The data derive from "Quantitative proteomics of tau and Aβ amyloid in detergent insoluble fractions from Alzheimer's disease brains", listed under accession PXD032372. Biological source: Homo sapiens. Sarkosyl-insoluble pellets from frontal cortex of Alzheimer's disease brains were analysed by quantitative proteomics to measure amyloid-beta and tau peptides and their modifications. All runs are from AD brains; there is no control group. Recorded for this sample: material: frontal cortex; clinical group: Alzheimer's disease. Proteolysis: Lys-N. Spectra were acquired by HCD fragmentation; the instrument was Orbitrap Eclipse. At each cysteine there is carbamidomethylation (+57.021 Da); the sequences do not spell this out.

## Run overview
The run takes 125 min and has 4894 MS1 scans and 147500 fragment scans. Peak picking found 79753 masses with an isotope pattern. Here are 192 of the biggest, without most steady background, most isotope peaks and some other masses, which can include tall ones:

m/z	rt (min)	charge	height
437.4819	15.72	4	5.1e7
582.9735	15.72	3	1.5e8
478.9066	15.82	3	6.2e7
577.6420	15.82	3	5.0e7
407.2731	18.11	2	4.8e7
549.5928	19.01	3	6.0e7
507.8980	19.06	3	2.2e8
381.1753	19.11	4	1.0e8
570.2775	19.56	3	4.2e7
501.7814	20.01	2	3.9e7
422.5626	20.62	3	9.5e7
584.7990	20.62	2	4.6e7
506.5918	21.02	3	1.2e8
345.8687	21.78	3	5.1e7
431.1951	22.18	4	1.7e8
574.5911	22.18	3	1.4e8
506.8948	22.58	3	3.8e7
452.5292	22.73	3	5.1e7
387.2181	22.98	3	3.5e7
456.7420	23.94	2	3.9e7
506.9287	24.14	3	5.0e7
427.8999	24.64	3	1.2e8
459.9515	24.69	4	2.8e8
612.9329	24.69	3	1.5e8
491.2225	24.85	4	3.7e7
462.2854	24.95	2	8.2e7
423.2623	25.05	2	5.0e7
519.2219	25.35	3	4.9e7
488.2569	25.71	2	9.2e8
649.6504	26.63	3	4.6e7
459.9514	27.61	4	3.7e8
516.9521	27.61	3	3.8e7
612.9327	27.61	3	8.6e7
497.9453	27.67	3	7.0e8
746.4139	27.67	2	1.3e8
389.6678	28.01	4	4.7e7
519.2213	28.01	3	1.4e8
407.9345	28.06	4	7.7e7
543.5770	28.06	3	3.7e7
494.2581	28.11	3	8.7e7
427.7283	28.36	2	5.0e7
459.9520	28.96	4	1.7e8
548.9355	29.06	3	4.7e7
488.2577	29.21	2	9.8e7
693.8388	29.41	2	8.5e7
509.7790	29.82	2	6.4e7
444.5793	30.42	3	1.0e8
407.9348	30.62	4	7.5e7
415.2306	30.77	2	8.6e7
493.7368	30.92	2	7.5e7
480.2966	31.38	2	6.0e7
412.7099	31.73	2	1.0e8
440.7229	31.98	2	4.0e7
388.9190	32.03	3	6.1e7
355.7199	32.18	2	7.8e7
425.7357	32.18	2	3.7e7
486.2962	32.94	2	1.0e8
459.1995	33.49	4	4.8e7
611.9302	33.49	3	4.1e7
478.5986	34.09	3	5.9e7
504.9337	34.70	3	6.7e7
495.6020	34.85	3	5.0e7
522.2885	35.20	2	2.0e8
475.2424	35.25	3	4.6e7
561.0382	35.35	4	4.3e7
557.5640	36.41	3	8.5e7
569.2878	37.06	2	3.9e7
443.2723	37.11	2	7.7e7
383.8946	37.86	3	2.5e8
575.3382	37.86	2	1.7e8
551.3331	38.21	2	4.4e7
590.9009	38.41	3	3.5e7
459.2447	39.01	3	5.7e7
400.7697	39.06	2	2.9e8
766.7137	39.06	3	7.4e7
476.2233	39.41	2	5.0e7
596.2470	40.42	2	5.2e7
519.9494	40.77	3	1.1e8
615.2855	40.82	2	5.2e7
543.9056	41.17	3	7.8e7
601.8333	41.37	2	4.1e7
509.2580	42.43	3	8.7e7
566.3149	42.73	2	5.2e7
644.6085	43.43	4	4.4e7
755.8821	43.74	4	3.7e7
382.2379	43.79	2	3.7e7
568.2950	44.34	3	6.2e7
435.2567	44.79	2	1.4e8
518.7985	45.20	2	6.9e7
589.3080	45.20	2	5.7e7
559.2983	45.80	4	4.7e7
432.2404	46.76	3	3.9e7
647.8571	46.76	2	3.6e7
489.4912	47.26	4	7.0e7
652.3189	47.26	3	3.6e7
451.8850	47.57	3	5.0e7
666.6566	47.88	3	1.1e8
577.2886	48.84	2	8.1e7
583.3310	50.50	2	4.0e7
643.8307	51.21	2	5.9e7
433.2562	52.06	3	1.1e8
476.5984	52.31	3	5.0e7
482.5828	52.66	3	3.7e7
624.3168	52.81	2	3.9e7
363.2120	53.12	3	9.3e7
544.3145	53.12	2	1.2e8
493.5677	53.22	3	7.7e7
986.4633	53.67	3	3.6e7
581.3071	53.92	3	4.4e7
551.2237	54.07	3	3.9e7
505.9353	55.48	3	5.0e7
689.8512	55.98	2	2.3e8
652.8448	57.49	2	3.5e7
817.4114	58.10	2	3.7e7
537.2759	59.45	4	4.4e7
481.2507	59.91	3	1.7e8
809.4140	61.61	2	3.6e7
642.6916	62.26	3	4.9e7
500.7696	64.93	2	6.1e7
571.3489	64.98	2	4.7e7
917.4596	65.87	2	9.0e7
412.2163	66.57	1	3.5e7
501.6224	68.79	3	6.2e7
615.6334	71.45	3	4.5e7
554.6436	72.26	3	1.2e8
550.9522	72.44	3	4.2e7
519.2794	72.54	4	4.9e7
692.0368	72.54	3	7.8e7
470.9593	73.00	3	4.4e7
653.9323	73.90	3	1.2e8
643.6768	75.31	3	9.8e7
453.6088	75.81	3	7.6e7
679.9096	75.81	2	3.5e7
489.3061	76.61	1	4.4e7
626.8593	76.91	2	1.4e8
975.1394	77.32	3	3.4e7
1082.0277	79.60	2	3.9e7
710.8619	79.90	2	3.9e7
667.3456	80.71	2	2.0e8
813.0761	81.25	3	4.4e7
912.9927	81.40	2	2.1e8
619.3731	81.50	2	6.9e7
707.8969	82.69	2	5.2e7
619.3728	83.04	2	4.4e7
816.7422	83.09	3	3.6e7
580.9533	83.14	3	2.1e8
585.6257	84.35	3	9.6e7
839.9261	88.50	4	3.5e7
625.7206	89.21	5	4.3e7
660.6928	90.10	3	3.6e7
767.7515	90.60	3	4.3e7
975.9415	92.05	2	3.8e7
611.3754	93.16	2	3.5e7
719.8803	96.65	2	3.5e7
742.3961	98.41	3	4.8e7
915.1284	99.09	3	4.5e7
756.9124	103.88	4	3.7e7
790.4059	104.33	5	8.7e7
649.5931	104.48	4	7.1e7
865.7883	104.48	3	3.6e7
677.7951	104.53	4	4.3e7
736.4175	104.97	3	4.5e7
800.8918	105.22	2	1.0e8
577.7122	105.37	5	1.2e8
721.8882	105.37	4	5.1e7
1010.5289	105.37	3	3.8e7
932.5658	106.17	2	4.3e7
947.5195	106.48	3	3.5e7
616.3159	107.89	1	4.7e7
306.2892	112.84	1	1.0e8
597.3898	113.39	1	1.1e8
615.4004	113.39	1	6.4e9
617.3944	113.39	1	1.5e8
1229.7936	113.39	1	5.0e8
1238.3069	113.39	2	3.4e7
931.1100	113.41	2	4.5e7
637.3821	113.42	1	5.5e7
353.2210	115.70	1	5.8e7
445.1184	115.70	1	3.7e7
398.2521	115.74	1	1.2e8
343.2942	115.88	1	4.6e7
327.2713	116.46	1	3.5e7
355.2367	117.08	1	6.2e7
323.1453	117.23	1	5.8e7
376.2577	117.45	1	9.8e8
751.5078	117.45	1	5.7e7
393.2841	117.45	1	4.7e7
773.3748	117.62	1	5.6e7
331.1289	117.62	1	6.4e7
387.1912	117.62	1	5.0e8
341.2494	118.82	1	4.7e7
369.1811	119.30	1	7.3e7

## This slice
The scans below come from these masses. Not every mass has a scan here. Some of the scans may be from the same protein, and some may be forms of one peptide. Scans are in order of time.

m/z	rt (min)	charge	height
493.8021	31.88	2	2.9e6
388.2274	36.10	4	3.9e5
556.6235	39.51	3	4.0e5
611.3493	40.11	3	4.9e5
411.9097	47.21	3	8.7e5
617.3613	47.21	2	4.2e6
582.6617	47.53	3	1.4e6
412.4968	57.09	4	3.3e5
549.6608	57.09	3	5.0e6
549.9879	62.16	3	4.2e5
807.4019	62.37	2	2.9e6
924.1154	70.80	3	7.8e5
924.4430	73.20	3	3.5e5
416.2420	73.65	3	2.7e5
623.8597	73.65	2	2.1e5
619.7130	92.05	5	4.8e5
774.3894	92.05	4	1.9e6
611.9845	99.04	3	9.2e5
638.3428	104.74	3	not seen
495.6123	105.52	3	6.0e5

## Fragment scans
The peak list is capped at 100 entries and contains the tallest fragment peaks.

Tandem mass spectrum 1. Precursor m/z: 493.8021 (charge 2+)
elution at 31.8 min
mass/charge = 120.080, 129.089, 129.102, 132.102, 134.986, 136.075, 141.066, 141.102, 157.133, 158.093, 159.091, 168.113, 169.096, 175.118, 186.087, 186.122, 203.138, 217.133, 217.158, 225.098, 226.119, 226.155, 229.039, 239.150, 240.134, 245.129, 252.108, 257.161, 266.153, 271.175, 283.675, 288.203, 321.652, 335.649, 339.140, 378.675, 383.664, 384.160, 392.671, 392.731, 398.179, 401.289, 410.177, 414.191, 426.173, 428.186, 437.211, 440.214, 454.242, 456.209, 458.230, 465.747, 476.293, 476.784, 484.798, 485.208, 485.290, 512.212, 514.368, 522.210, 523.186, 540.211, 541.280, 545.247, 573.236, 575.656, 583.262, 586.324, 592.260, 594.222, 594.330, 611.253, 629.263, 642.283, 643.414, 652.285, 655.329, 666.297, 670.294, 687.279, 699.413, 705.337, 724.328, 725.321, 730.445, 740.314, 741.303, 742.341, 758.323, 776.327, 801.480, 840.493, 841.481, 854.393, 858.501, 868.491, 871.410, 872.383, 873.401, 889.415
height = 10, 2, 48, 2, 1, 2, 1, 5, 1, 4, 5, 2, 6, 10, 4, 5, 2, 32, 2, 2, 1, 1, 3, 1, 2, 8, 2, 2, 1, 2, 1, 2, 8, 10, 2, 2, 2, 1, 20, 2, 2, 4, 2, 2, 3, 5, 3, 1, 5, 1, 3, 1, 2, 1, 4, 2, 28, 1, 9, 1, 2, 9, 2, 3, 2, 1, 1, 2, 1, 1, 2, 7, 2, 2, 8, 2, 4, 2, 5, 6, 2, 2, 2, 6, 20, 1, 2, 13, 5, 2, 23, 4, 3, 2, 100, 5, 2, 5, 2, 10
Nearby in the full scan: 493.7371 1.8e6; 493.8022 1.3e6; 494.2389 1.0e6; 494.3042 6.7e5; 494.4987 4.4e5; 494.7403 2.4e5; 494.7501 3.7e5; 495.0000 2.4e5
Interpreted peaks:
y(1) +R	175.118
y(2) +L	288.203
y(3) +I	401.289
y(4) +I	514.368
y(5) +E	643.414
y(6) +S	730.445
y(7) +A	801.480
y(8) +G	858.501
b(2) +KG	186.122
b(3) +A	257.161
b(6) +SEI	586.324
b(7) +I	699.413
y(1)-NH3	158.093
y(2)-NH3	271.175
y(7)-NH3(2+)	392.731
y(8)-H2O	840.493
y(8)-NH3	841.481
b(2)-H2O	168.113
b(2)-NH3	169.096
b(3)-H2O	239.150
b(3)-NH3	240.134
b(5)-NH3	456.209
prec-H2O(2+)	484.798
prec-NH3(2+)	485.290
Candidate: KGASEIILR, probability 99%

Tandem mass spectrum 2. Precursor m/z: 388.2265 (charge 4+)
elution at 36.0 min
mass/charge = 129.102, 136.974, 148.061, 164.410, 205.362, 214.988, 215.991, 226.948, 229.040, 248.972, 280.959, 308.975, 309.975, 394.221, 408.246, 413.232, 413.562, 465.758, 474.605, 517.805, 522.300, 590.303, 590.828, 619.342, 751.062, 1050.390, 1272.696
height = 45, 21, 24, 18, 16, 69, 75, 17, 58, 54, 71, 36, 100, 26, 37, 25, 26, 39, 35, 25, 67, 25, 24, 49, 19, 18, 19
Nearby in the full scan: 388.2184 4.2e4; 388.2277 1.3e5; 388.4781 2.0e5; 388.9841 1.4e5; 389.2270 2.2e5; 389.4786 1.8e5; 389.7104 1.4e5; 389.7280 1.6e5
Interpreted peaks:
y(7)(2+)	408.246
y(8)(2+) +D	465.758
y(9)(2+) +L	522.300
y(10)(2+) +H	590.828
y(10)(3+)	394.221
y(11)(2+) +G	619.342
y(11)(3+)	413.232
y(13)(3+) +AL	474.605
Candidate: KALGHLDLSGNRLR, probability 90%

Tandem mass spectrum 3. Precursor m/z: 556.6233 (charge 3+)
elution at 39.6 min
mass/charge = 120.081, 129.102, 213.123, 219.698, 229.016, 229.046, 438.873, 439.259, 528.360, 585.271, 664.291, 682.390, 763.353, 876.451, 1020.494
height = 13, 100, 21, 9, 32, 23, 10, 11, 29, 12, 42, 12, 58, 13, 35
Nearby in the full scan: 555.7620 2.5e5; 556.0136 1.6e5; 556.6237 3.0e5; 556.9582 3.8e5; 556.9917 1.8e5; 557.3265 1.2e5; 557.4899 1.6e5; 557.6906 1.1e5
Interpreted peaks:
y(6)	664.291
y(7) +V	763.353
y(8) +L	876.451
y(10) +GS	1020.494
Candidate: KYDLKGSLVSREASD, probability 90%

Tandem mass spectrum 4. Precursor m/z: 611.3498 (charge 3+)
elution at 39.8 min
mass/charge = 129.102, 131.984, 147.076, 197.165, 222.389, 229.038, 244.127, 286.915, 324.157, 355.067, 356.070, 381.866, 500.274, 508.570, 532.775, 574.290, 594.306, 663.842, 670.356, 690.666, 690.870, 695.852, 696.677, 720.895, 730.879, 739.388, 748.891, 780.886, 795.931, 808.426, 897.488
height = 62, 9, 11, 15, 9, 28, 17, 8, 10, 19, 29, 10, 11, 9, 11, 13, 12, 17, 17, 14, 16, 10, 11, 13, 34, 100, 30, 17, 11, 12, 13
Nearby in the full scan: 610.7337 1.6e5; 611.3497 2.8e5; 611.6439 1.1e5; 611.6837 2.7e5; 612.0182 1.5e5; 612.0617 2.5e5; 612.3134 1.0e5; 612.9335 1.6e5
Interpreted peaks:
y(6)	670.356
y(9) +GGL	897.488
y(14)(2+)	739.388
y(15)(2+) +L	795.931
y(14)-NH3(2+)	730.879
PPE internal	324.157
Candidate: KILPPEKEGGLPRQVGN, probability 90%

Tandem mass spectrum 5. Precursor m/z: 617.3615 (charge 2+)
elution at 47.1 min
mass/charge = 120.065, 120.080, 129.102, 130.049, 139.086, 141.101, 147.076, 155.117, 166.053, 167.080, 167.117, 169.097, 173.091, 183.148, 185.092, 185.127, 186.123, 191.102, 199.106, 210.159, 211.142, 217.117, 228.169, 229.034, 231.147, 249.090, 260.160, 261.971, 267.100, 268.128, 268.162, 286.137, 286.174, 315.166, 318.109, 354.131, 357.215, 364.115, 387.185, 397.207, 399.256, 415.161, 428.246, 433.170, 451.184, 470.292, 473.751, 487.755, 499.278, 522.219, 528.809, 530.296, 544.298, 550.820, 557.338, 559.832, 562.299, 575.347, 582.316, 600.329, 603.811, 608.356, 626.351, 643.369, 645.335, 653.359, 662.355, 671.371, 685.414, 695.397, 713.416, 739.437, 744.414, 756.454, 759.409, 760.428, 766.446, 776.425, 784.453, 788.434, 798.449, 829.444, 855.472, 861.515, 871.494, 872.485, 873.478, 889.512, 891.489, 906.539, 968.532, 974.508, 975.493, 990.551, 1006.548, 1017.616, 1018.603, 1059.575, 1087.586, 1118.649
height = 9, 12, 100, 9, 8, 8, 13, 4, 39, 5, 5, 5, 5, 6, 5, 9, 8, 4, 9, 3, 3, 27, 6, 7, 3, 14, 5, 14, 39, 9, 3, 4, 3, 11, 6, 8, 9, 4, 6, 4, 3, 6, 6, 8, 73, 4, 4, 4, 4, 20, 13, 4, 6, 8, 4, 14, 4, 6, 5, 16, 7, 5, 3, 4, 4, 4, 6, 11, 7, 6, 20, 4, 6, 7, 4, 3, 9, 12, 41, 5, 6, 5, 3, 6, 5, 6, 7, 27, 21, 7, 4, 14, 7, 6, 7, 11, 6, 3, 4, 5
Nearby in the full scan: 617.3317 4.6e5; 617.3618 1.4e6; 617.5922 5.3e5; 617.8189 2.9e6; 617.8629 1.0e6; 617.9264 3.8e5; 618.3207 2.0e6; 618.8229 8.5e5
Interpreted peaks:
y(2) +TP	217.117
y(9)	1006.548
b(2) +KV	228.169
b(5) +FTV	575.347
b(7) +SN	776.425
b(8) +I	889.512
b(9) +K	1017.616
b(10) +T	1118.649
b(10)(2+)	559.832
y(2)-H2O	199.106
y(10)-H2O(2+)	544.298
b(2)-H2O	210.159
b(2)-NH3	211.142
b(5)-H2O	557.338
b(7)-NH3	759.409
b(8)-H2O	871.494
b(8)-NH3	872.485
b(10)-H2O(2+)	550.820
a(8)	861.515
prec-H2O(2+)	608.356
imm. F	120.080
Candidate: KVFTVSNIKTP, probability 99%

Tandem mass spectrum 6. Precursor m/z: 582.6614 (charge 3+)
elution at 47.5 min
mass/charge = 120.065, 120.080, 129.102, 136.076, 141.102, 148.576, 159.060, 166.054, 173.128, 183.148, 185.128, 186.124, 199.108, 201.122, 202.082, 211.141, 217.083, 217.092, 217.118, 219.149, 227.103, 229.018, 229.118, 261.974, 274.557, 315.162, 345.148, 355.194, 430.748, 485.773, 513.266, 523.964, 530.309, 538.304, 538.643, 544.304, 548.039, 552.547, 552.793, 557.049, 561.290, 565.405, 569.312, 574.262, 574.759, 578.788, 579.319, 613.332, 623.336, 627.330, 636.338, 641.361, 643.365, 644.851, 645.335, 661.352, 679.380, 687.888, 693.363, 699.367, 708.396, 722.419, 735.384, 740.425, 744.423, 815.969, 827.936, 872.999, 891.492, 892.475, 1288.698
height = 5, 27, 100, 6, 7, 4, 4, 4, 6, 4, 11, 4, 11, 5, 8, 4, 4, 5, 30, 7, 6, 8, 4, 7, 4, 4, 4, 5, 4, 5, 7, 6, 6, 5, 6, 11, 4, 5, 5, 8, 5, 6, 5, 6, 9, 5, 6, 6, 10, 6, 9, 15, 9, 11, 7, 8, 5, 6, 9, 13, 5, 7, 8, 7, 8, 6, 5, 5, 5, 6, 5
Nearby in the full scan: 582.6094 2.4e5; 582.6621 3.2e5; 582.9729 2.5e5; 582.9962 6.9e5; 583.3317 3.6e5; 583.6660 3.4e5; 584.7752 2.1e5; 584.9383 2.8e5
Relative to scan 5, the neutral mass is about 512.25 Da heavier. Shared peaks include scan 5's y(2). Moved by the same mass, divided by the ion's charge: that scan's b(2) to 740.425 (b(7) here), b(7) to 1288.698 (b(12) here), b(10)(2+) to 815.969 (b(15)(2+) here).
Interpreted peaks:
y(2) +TP	217.118
b(2) +KG	186.124
b(5) +TPE	513.266
b(6) +K	641.361
b(7) +V	740.425
b(10)(2+) +FTV	544.304
b(12) +SN	1288.698
b(12)(2+)	644.851
b(15)(2+) +IKT	815.969
y(2)-H2O	199.108
b(7)-H2O	722.419
b(9)-H2O(2+)	485.773
b(11)-NH3(2+)	579.319
b(12)-NH3(2+)	636.338
imm. F	120.080
Candidate: KGTPEKVFTVSNIKTP, probability 99%

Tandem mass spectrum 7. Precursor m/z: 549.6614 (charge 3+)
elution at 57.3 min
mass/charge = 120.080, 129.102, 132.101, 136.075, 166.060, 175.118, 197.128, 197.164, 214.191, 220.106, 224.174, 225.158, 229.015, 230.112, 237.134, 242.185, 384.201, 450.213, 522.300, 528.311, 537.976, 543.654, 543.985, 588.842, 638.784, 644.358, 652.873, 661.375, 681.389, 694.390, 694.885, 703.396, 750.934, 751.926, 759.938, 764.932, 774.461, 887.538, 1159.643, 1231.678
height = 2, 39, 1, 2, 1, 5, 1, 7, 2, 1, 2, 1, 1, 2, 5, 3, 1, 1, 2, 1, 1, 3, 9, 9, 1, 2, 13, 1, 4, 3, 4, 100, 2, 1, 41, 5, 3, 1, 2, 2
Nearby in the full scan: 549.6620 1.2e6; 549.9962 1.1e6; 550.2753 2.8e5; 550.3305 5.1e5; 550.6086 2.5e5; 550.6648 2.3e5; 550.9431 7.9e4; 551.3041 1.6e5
Interpreted peaks:
y(1) +R	175.118
y(4) +YIA	522.300
y(10)(2+)	588.842
y(11)(2+) +Q	652.873
y(12)(2+) +T	703.396
y(13)(2+) +I	759.938
b(2) +KI	242.185
y(5)-NH3	661.375
y(6)-NH3	774.461
y(7)-NH3	887.538
y(10)-NH3	1159.643
y(11)-NH3(2+)	644.358
y(12)-H2O(2+)	694.390
y(12)-NH3(2+)	694.885
y(13)-H2O(2+)	750.934
b(2)-H2O	224.174
b(2)-NH3	225.158
a(2)	214.191
prec-H2O(3+)	543.654
prec-NH3(3+)	543.985
TQ internal	230.112
imm. Y	136.075
Candidate: KITQSNAILRYIAR, probability 90%

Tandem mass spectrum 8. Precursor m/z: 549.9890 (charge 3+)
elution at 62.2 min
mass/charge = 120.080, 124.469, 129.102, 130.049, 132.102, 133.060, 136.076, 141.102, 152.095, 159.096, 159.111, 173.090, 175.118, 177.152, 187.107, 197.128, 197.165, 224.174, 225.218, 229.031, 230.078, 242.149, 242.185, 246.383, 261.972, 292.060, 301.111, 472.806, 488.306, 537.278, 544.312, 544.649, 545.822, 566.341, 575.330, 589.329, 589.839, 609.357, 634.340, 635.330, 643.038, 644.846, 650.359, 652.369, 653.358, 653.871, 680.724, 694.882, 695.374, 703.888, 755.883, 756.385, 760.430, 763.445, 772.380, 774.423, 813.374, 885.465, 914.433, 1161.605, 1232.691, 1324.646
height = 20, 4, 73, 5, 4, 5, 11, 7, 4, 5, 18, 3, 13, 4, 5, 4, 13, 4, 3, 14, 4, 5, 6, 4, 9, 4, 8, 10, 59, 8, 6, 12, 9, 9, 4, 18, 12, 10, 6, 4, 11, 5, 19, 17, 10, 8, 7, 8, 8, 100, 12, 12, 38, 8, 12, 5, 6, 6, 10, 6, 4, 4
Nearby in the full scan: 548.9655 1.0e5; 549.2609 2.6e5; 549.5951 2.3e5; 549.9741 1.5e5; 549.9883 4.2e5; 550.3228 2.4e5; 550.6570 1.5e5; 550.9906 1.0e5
Relative to scan 7, the neutral mass is about 0.98 Da heavier. The peaks in common include that scan's b(2) and y(1). Shifted by that mass, divided by the ion's charge: that scan's y(10)(2+) to 589.329, y(11)(2+) to 653.358, y(12)(2+) to 703.888, y(13)(2+) to 760.430.
Interpreted peaks:
y(1) +R	175.118
y(8)(2+)	488.306
y(9)(2+) +N(deam)	545.822
y(10)(2+) +S	589.329
y(11)(2+) +Q	653.358
y(12)(2+) +T	703.888
y(13)(2+) +I	760.430
b(2) +KI	242.185
y(11)-NH3(2+)	644.846
y(12)-H2O(2+)	694.882
y(12)-NH3(2+)	695.374
b(2)-H2O	224.174
prec-NH3(3+)	544.312
imm. Y	136.076
prec-NH3(3+) isotope	544.649
Candidate: KITQSN(deam)AILRYIAR, probability 99%

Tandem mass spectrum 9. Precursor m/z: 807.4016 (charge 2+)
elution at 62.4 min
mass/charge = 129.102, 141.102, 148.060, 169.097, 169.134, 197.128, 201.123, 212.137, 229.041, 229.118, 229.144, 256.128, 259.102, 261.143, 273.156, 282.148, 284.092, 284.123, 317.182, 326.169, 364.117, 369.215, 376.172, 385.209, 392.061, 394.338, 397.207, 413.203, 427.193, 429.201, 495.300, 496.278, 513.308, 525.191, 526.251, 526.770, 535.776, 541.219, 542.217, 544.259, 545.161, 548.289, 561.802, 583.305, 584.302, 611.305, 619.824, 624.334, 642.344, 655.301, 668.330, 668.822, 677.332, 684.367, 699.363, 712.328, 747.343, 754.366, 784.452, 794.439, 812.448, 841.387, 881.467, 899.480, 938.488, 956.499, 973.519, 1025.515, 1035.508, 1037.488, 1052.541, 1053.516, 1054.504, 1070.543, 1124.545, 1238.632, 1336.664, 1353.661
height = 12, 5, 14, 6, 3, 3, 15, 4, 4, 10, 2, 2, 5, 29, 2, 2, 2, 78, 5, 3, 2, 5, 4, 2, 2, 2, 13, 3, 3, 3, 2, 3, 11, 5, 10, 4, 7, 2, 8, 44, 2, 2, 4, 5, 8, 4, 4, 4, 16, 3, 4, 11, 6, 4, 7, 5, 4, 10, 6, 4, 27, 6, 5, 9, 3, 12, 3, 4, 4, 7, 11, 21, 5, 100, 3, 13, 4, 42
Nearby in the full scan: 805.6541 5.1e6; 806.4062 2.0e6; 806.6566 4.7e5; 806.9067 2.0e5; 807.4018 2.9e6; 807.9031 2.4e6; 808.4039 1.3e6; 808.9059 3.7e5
Interpreted peaks:
y(1) +E	148.060
y(2) +L	261.143
y(3) +D	376.172
y(5) +PA	544.259
b(3) +KTS	317.182
b(6) +PVE	642.344
b(7) +G	699.363
b(8) +L	812.448
b(9) +S	899.480
b(10) +G	956.499
b(11) +N	1070.543
b(11)(2+)	535.776
b(12)(2+) +P	584.302
b(13) +A	1238.632
b(13)(2+)	619.824
b(14) +D	1353.661
b(14)(2+)	677.332
y(4)-H2O	429.201
y(5)-H2O	526.251
b(2)-H2O	212.137
b(4)-NH3	397.207
b(5)-NH3	496.278
b(6)-H2O	624.334
b(8)-H2O	794.439
b(9)-H2O	881.467
b(10)-H2O	938.488
b(11)-H2O	1052.541
b(11)-NH3	1053.516
b(11)-H2O(2+)	526.770
b(13)-NH3(2+)	611.305
b(14)-H2O(2+)	668.330
b(14)-NH3(2+)	668.822
a(8)	784.452
PA-CO internal	141.102
PA internal	169.097
PV-CO internal	169.134
PV internal	197.128
LS internal	201.123
VE internal	229.118
SGN internal	259.102
PAD internal	284.123
PVE internal	326.169
TSPV internal	385.209
SPVE internal	413.203
PVEGLS internal	583.305
Candidate: KTSPVEGLSGNPADLE, probability 99%

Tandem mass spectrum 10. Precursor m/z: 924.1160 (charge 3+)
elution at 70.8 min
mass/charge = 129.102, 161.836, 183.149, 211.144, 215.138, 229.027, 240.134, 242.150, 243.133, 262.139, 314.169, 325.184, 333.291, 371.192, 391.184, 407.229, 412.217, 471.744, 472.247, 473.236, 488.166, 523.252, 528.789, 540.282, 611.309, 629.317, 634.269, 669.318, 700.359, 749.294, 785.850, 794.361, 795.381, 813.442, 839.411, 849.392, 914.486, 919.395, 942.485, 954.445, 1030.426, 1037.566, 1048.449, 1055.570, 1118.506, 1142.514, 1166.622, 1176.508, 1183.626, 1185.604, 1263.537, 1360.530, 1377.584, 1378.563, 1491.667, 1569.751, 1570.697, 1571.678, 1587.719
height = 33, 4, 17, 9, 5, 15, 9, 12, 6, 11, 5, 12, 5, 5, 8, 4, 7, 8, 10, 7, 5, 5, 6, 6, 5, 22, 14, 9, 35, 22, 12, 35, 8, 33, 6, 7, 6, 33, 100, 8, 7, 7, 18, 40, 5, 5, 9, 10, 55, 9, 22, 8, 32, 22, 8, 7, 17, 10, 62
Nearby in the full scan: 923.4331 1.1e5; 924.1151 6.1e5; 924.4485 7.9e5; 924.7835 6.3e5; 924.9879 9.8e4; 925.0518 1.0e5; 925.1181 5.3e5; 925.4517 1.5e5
Interpreted peaks:
y(2) +KD	262.139
y(3) +E	391.184
y(5) +NE	634.269
y(6) +D	749.294
y(8) +GI	919.395
y(9) +E	1048.449
y(10) +Q	1176.508
y(11) +S	1263.537
y(12) +N	1377.584
y(14) +PL	1587.719
y(14)(2+)	794.361
b(4)	473.236
b(6) +GV	629.317
b(7) +A	700.359
b(8) +L	813.442
b(8)(2+)	407.229
b(9) +E	942.485
b(9)(2+)	471.744
b(10) +I	1055.570
b(11) +Q	1183.626
y(9)-H2O	1030.426
y(12)-NH3	1360.530
y(14)-NH3	1570.697
y(14)-NH3(2+)	785.850
y(15)-H2O(2+)	849.392
b(6)-H2O	611.309
b(10)-H2O	1037.566
b(11)-NH3	1166.622
PL-CO internal	183.149
PL internal	211.144
LE-CO internal	215.138
IQ internal	242.150
LE internal	243.133
ALE internal	314.169
PLN internal	325.184
EIQ internal	371.192
PLNS internal	412.217
DNEE internal	488.166
PLNSQE internal	669.318
b(9)(2+) isotope	472.247
Candidate: KTQDGVALEIQPLNSQEGIDNEEKD, probability 99%

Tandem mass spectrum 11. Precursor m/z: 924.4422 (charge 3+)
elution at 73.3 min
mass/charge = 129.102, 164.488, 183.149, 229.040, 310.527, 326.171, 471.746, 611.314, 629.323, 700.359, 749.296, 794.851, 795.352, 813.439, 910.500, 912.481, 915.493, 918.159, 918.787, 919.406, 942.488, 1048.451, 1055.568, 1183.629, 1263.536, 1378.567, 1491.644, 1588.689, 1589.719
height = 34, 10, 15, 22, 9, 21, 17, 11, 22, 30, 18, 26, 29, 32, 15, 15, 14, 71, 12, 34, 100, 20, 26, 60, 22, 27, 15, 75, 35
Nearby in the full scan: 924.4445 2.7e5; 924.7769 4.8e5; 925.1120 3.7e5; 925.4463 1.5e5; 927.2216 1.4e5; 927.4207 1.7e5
Against scan 10, the neutral mass is about 0.98 Da heavier. Shared peaks include scan 10's b(9), b(9)(2+), b(10), b(11), y(6), y(8), y(9) and y(11). Shifted by that mass, divided by the ion's charge: scan 10's y(12) to 1378.567, y(14) to 1588.689, y(14)(2+) to 794.851.
Interpreted peaks:
y(6)	749.296
y(8) +GI	919.406
y(9) +E	1048.451
y(11) +SQ	1263.536
y(12) +N(deam)	1378.567
y(13) +L	1491.644
y(14) +P	1588.689
y(14)(2+)	794.851
b(6)	629.323
b(7) +A	700.359
b(8) +L	813.439
b(9) +E	942.488
b(9)(2+)	471.746
b(10) +I	1055.568
b(11) +Q	1183.629
b(6)-H2O	611.314
prec-NH3(3+)	918.787
PLN(deam) internal	326.171
y(14)(2+) isotope	795.352
Candidate: KTQDGVALEIQPLN(deam)SQEGIDNEEKD, probability 95%

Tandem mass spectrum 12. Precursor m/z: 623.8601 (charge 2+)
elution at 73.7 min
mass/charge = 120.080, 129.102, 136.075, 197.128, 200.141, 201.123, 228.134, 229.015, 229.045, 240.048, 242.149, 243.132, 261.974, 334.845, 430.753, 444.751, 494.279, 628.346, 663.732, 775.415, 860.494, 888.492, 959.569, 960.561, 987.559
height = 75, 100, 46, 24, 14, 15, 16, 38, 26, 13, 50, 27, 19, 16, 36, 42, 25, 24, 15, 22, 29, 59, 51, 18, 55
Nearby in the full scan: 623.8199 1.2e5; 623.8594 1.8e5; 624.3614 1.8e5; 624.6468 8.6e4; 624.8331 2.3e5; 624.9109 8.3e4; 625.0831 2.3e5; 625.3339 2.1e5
Interpreted peaks:
b(5)	628.346
b(6) +F	775.415
b(7) +L	888.492
b(7)(2+)	444.751
b(8) +V	987.559
b(8)(2+)	494.279
y(2)-H2O	242.149
y(2)-NH3	243.132
a(7)	860.494
a(8)	959.569
imm. F	120.080
Candidate: KRDVEFLVQL, probability 90%

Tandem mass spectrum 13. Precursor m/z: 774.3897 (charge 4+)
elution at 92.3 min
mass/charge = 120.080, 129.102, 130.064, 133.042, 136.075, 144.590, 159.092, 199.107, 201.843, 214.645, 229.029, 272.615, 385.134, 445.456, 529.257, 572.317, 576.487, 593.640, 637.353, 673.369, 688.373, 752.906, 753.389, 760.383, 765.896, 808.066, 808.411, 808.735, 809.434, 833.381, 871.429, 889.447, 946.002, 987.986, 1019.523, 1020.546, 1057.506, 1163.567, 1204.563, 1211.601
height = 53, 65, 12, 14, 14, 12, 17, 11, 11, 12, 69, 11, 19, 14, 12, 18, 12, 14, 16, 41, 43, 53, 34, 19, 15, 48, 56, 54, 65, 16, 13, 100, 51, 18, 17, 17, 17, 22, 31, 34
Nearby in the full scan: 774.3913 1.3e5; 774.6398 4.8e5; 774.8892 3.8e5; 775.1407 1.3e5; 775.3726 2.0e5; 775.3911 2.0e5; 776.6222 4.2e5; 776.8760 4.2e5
Interpreted peaks:
y(11)(2+)	688.373
y(12)(2+) +E	752.906
y(13)(2+) +L	809.434
y(14)(2+) +C	889.447
y(15)(2+) +L	946.002
y(16)(2+) +F	1019.523
y(20)(2+)	1211.601
y(20)(3+)	808.066
b(5)	572.317
b(6) +T	673.369
b(10)	1057.506
b(10)(2+)	529.257
b(11) +F	1204.563
b(7)-NH3	753.389
TP internal	199.107
PGDD internal	385.134
imm. F	120.080
imm. C(cam)	133.042
Candidate: KCGILTPGDDFLCLEGKEFNRLIRNE, probability 90%

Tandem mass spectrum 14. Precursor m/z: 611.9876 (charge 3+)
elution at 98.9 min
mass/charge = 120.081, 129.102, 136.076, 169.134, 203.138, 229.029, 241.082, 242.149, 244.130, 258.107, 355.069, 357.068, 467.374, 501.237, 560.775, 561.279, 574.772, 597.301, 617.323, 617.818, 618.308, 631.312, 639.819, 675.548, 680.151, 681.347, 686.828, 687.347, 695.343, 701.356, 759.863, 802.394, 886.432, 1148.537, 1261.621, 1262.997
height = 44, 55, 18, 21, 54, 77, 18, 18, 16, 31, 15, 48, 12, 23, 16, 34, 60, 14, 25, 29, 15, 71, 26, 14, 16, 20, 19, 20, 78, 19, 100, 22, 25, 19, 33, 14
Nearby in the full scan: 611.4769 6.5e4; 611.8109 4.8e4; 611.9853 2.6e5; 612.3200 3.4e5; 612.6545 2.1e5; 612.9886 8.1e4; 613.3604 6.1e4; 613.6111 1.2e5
Interpreted peaks:
y(2) +LA	203.138
b(5)	561.279
b(9)(2+)	501.237
b(10) +F	1148.537
b(10)(2+)	574.772
b(11) +I	1261.621
b(11)(2+)	631.312
b(12)(2+) +Q	695.343
b(13)(2+) +E	759.863
b(12)-NH3(2+)	686.828
IQ internal	242.149
QE internal	258.107
imm. F	120.081
Candidate: KSCGKPVEDFIQELLA, probability 90%

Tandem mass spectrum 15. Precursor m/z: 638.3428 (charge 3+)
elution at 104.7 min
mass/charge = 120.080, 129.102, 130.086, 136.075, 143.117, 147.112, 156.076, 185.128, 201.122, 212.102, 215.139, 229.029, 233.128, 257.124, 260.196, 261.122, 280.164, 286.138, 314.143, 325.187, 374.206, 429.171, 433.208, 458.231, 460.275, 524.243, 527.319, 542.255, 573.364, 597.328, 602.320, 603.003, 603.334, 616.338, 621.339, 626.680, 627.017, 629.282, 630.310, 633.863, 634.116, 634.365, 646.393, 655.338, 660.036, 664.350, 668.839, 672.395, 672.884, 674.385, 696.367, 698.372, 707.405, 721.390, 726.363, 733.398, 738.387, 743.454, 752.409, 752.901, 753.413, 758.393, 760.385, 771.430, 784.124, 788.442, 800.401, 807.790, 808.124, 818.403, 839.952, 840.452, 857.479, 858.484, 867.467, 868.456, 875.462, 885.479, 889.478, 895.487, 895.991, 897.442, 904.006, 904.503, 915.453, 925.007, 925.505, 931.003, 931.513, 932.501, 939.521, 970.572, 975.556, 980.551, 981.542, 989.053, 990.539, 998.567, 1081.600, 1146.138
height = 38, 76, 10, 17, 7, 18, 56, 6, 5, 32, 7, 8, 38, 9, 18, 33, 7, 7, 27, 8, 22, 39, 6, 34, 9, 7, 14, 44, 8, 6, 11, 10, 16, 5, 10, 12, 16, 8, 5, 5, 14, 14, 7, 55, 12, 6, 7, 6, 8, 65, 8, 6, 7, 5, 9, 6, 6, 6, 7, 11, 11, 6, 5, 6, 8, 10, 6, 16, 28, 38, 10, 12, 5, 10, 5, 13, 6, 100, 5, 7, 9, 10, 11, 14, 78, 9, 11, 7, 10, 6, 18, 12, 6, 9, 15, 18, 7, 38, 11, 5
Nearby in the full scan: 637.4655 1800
Interpreted peaks:
y(1) +H	156.076
y(2) +T	257.124
y(3) +G	314.143
y(4) +D	429.171
y(5) +I	542.255
y(6) +L	655.338
y(7) +Y	818.403
y(8) +P	915.453
y(8)(2+)	458.231
b(5)	527.319
b(6) +F	674.385
b(7) +P	771.430
b(8) +N	885.479
b(9) +L	998.567
y(5)-H2O	524.243
y(8)-H2O	897.442
b(8)-H2O	867.467
b(8)-NH3	868.456
b(9)-H2O	980.551
b(9)-NH3	981.542
a(6)	646.393
a(8)	857.479
a(9)	970.572
PN internal	212.102
PY-CO internal	233.128
PY internal	261.122
GLD internal	286.138
PNL internal	325.187
LPY internal	374.206
GLDF internal	433.208
PYLID internal	602.320
imm. F	120.080
imm. Y	136.075
Candidate: KLGLDFPNLPYLIDGTH, probability 99%

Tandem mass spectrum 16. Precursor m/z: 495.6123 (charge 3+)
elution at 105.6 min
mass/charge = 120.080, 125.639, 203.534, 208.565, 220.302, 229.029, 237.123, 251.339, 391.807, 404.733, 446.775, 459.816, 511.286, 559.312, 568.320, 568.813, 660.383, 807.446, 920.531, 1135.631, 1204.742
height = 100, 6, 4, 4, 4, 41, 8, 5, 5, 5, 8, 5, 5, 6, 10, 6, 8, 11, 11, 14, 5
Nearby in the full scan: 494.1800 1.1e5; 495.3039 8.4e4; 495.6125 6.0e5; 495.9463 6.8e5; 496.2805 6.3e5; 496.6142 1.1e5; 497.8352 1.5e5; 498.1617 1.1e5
Interpreted peaks:
y(2) +FA	237.123
b(5)	660.383
b(6) +F	807.446
b(7) +I	920.531
b(8)(2+) +T	511.286
b(9) +N	1135.631
b(9)(2+)	568.320
b(9)-H2O(2+)	559.312
imm. F	120.080
Candidate: KRFLDFITNIFA, probability 99%

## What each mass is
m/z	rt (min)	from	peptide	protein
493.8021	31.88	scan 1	KGASEIILR	ATP2B4
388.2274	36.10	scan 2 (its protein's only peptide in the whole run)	KALGHLDLSGNRLR	LRG1 (rests on one peptide)
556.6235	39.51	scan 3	KYDLKGSLVSREASD	PIP4K2C
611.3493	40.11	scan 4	KILPPEKEGGLPRQVGN	ATP2B4
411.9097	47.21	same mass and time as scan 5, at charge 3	KVFTVSNIKTP	SV2B
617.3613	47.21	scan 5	KVFTVSNIKTP	SV2B
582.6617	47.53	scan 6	KGTPEKVFTVSNIKTP	SV2B
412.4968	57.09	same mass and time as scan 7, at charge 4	KITQSNAILRYIAR	GSTM2 (or a close relative)
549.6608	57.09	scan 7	KITQSNAILRYIAR	GSTM2 (or a close relative)
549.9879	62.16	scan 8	KITQSN(deam)AILRYIAR	GSTM2 (or a close relative)
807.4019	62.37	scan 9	KTSPVEGLSGNPADLE	ATP2B4
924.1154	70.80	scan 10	KTQDGVALEIQPLNSQEGIDNEEKD	ATP2B4
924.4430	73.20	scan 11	KTQDGVALEIQPLN(deam)SQEGIDNEEKD	ATP2B4
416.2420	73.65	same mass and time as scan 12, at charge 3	KRDVEFLVQL	PIP4K2C
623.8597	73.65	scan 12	KRDVEFLVQL	PIP4K2C
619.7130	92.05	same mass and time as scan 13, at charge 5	KCGILTPGDDFLCLEGKEFNRLIRNE	ATP2B4
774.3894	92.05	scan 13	KCGILTPGDDFLCLEGKEFNRLIRNE	ATP2B4
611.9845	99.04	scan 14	KSCGKPVEDFIQELLA	PPP1R14A
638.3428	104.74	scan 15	KLGLDFPNLPYLIDGTH	GSTM2
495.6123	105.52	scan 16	KRFLDFITNIFA	PIP4K2C

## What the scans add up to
- Scans 1, 4, 9, 10, 11 and 13: 5 peptides of Plasma membrane calcium-transporting ATPase 4 (ATP2B4, P23634). These scans cover residues 59-74, 314-338, 517-533, 591-599 and 709-734 of its 1241 residues.
- Scans 3, 12 and 16: 3 peptides of Phosphatidylinositol 5-phosphate 4-kinase type-2 gamma (PIP4K2C, Q8TBX8). These scans cover residues 216-230, 267-276 and 410-421 of its 421 residues.
- Scans 5 and 6: 2 peptides of Synaptic vesicle glycoprotein 2B (SV2B, Q7L1I2). These scans cover residues 328-343 of its 683 residues.
- Scans 7, 8 and 15: 2 peptides of Glutathione S-transferase Mu 2 (GSTM2, P28161). These scans cover residues 52-82 of its 218 residues. 1 of the peptides could also come from a close relative.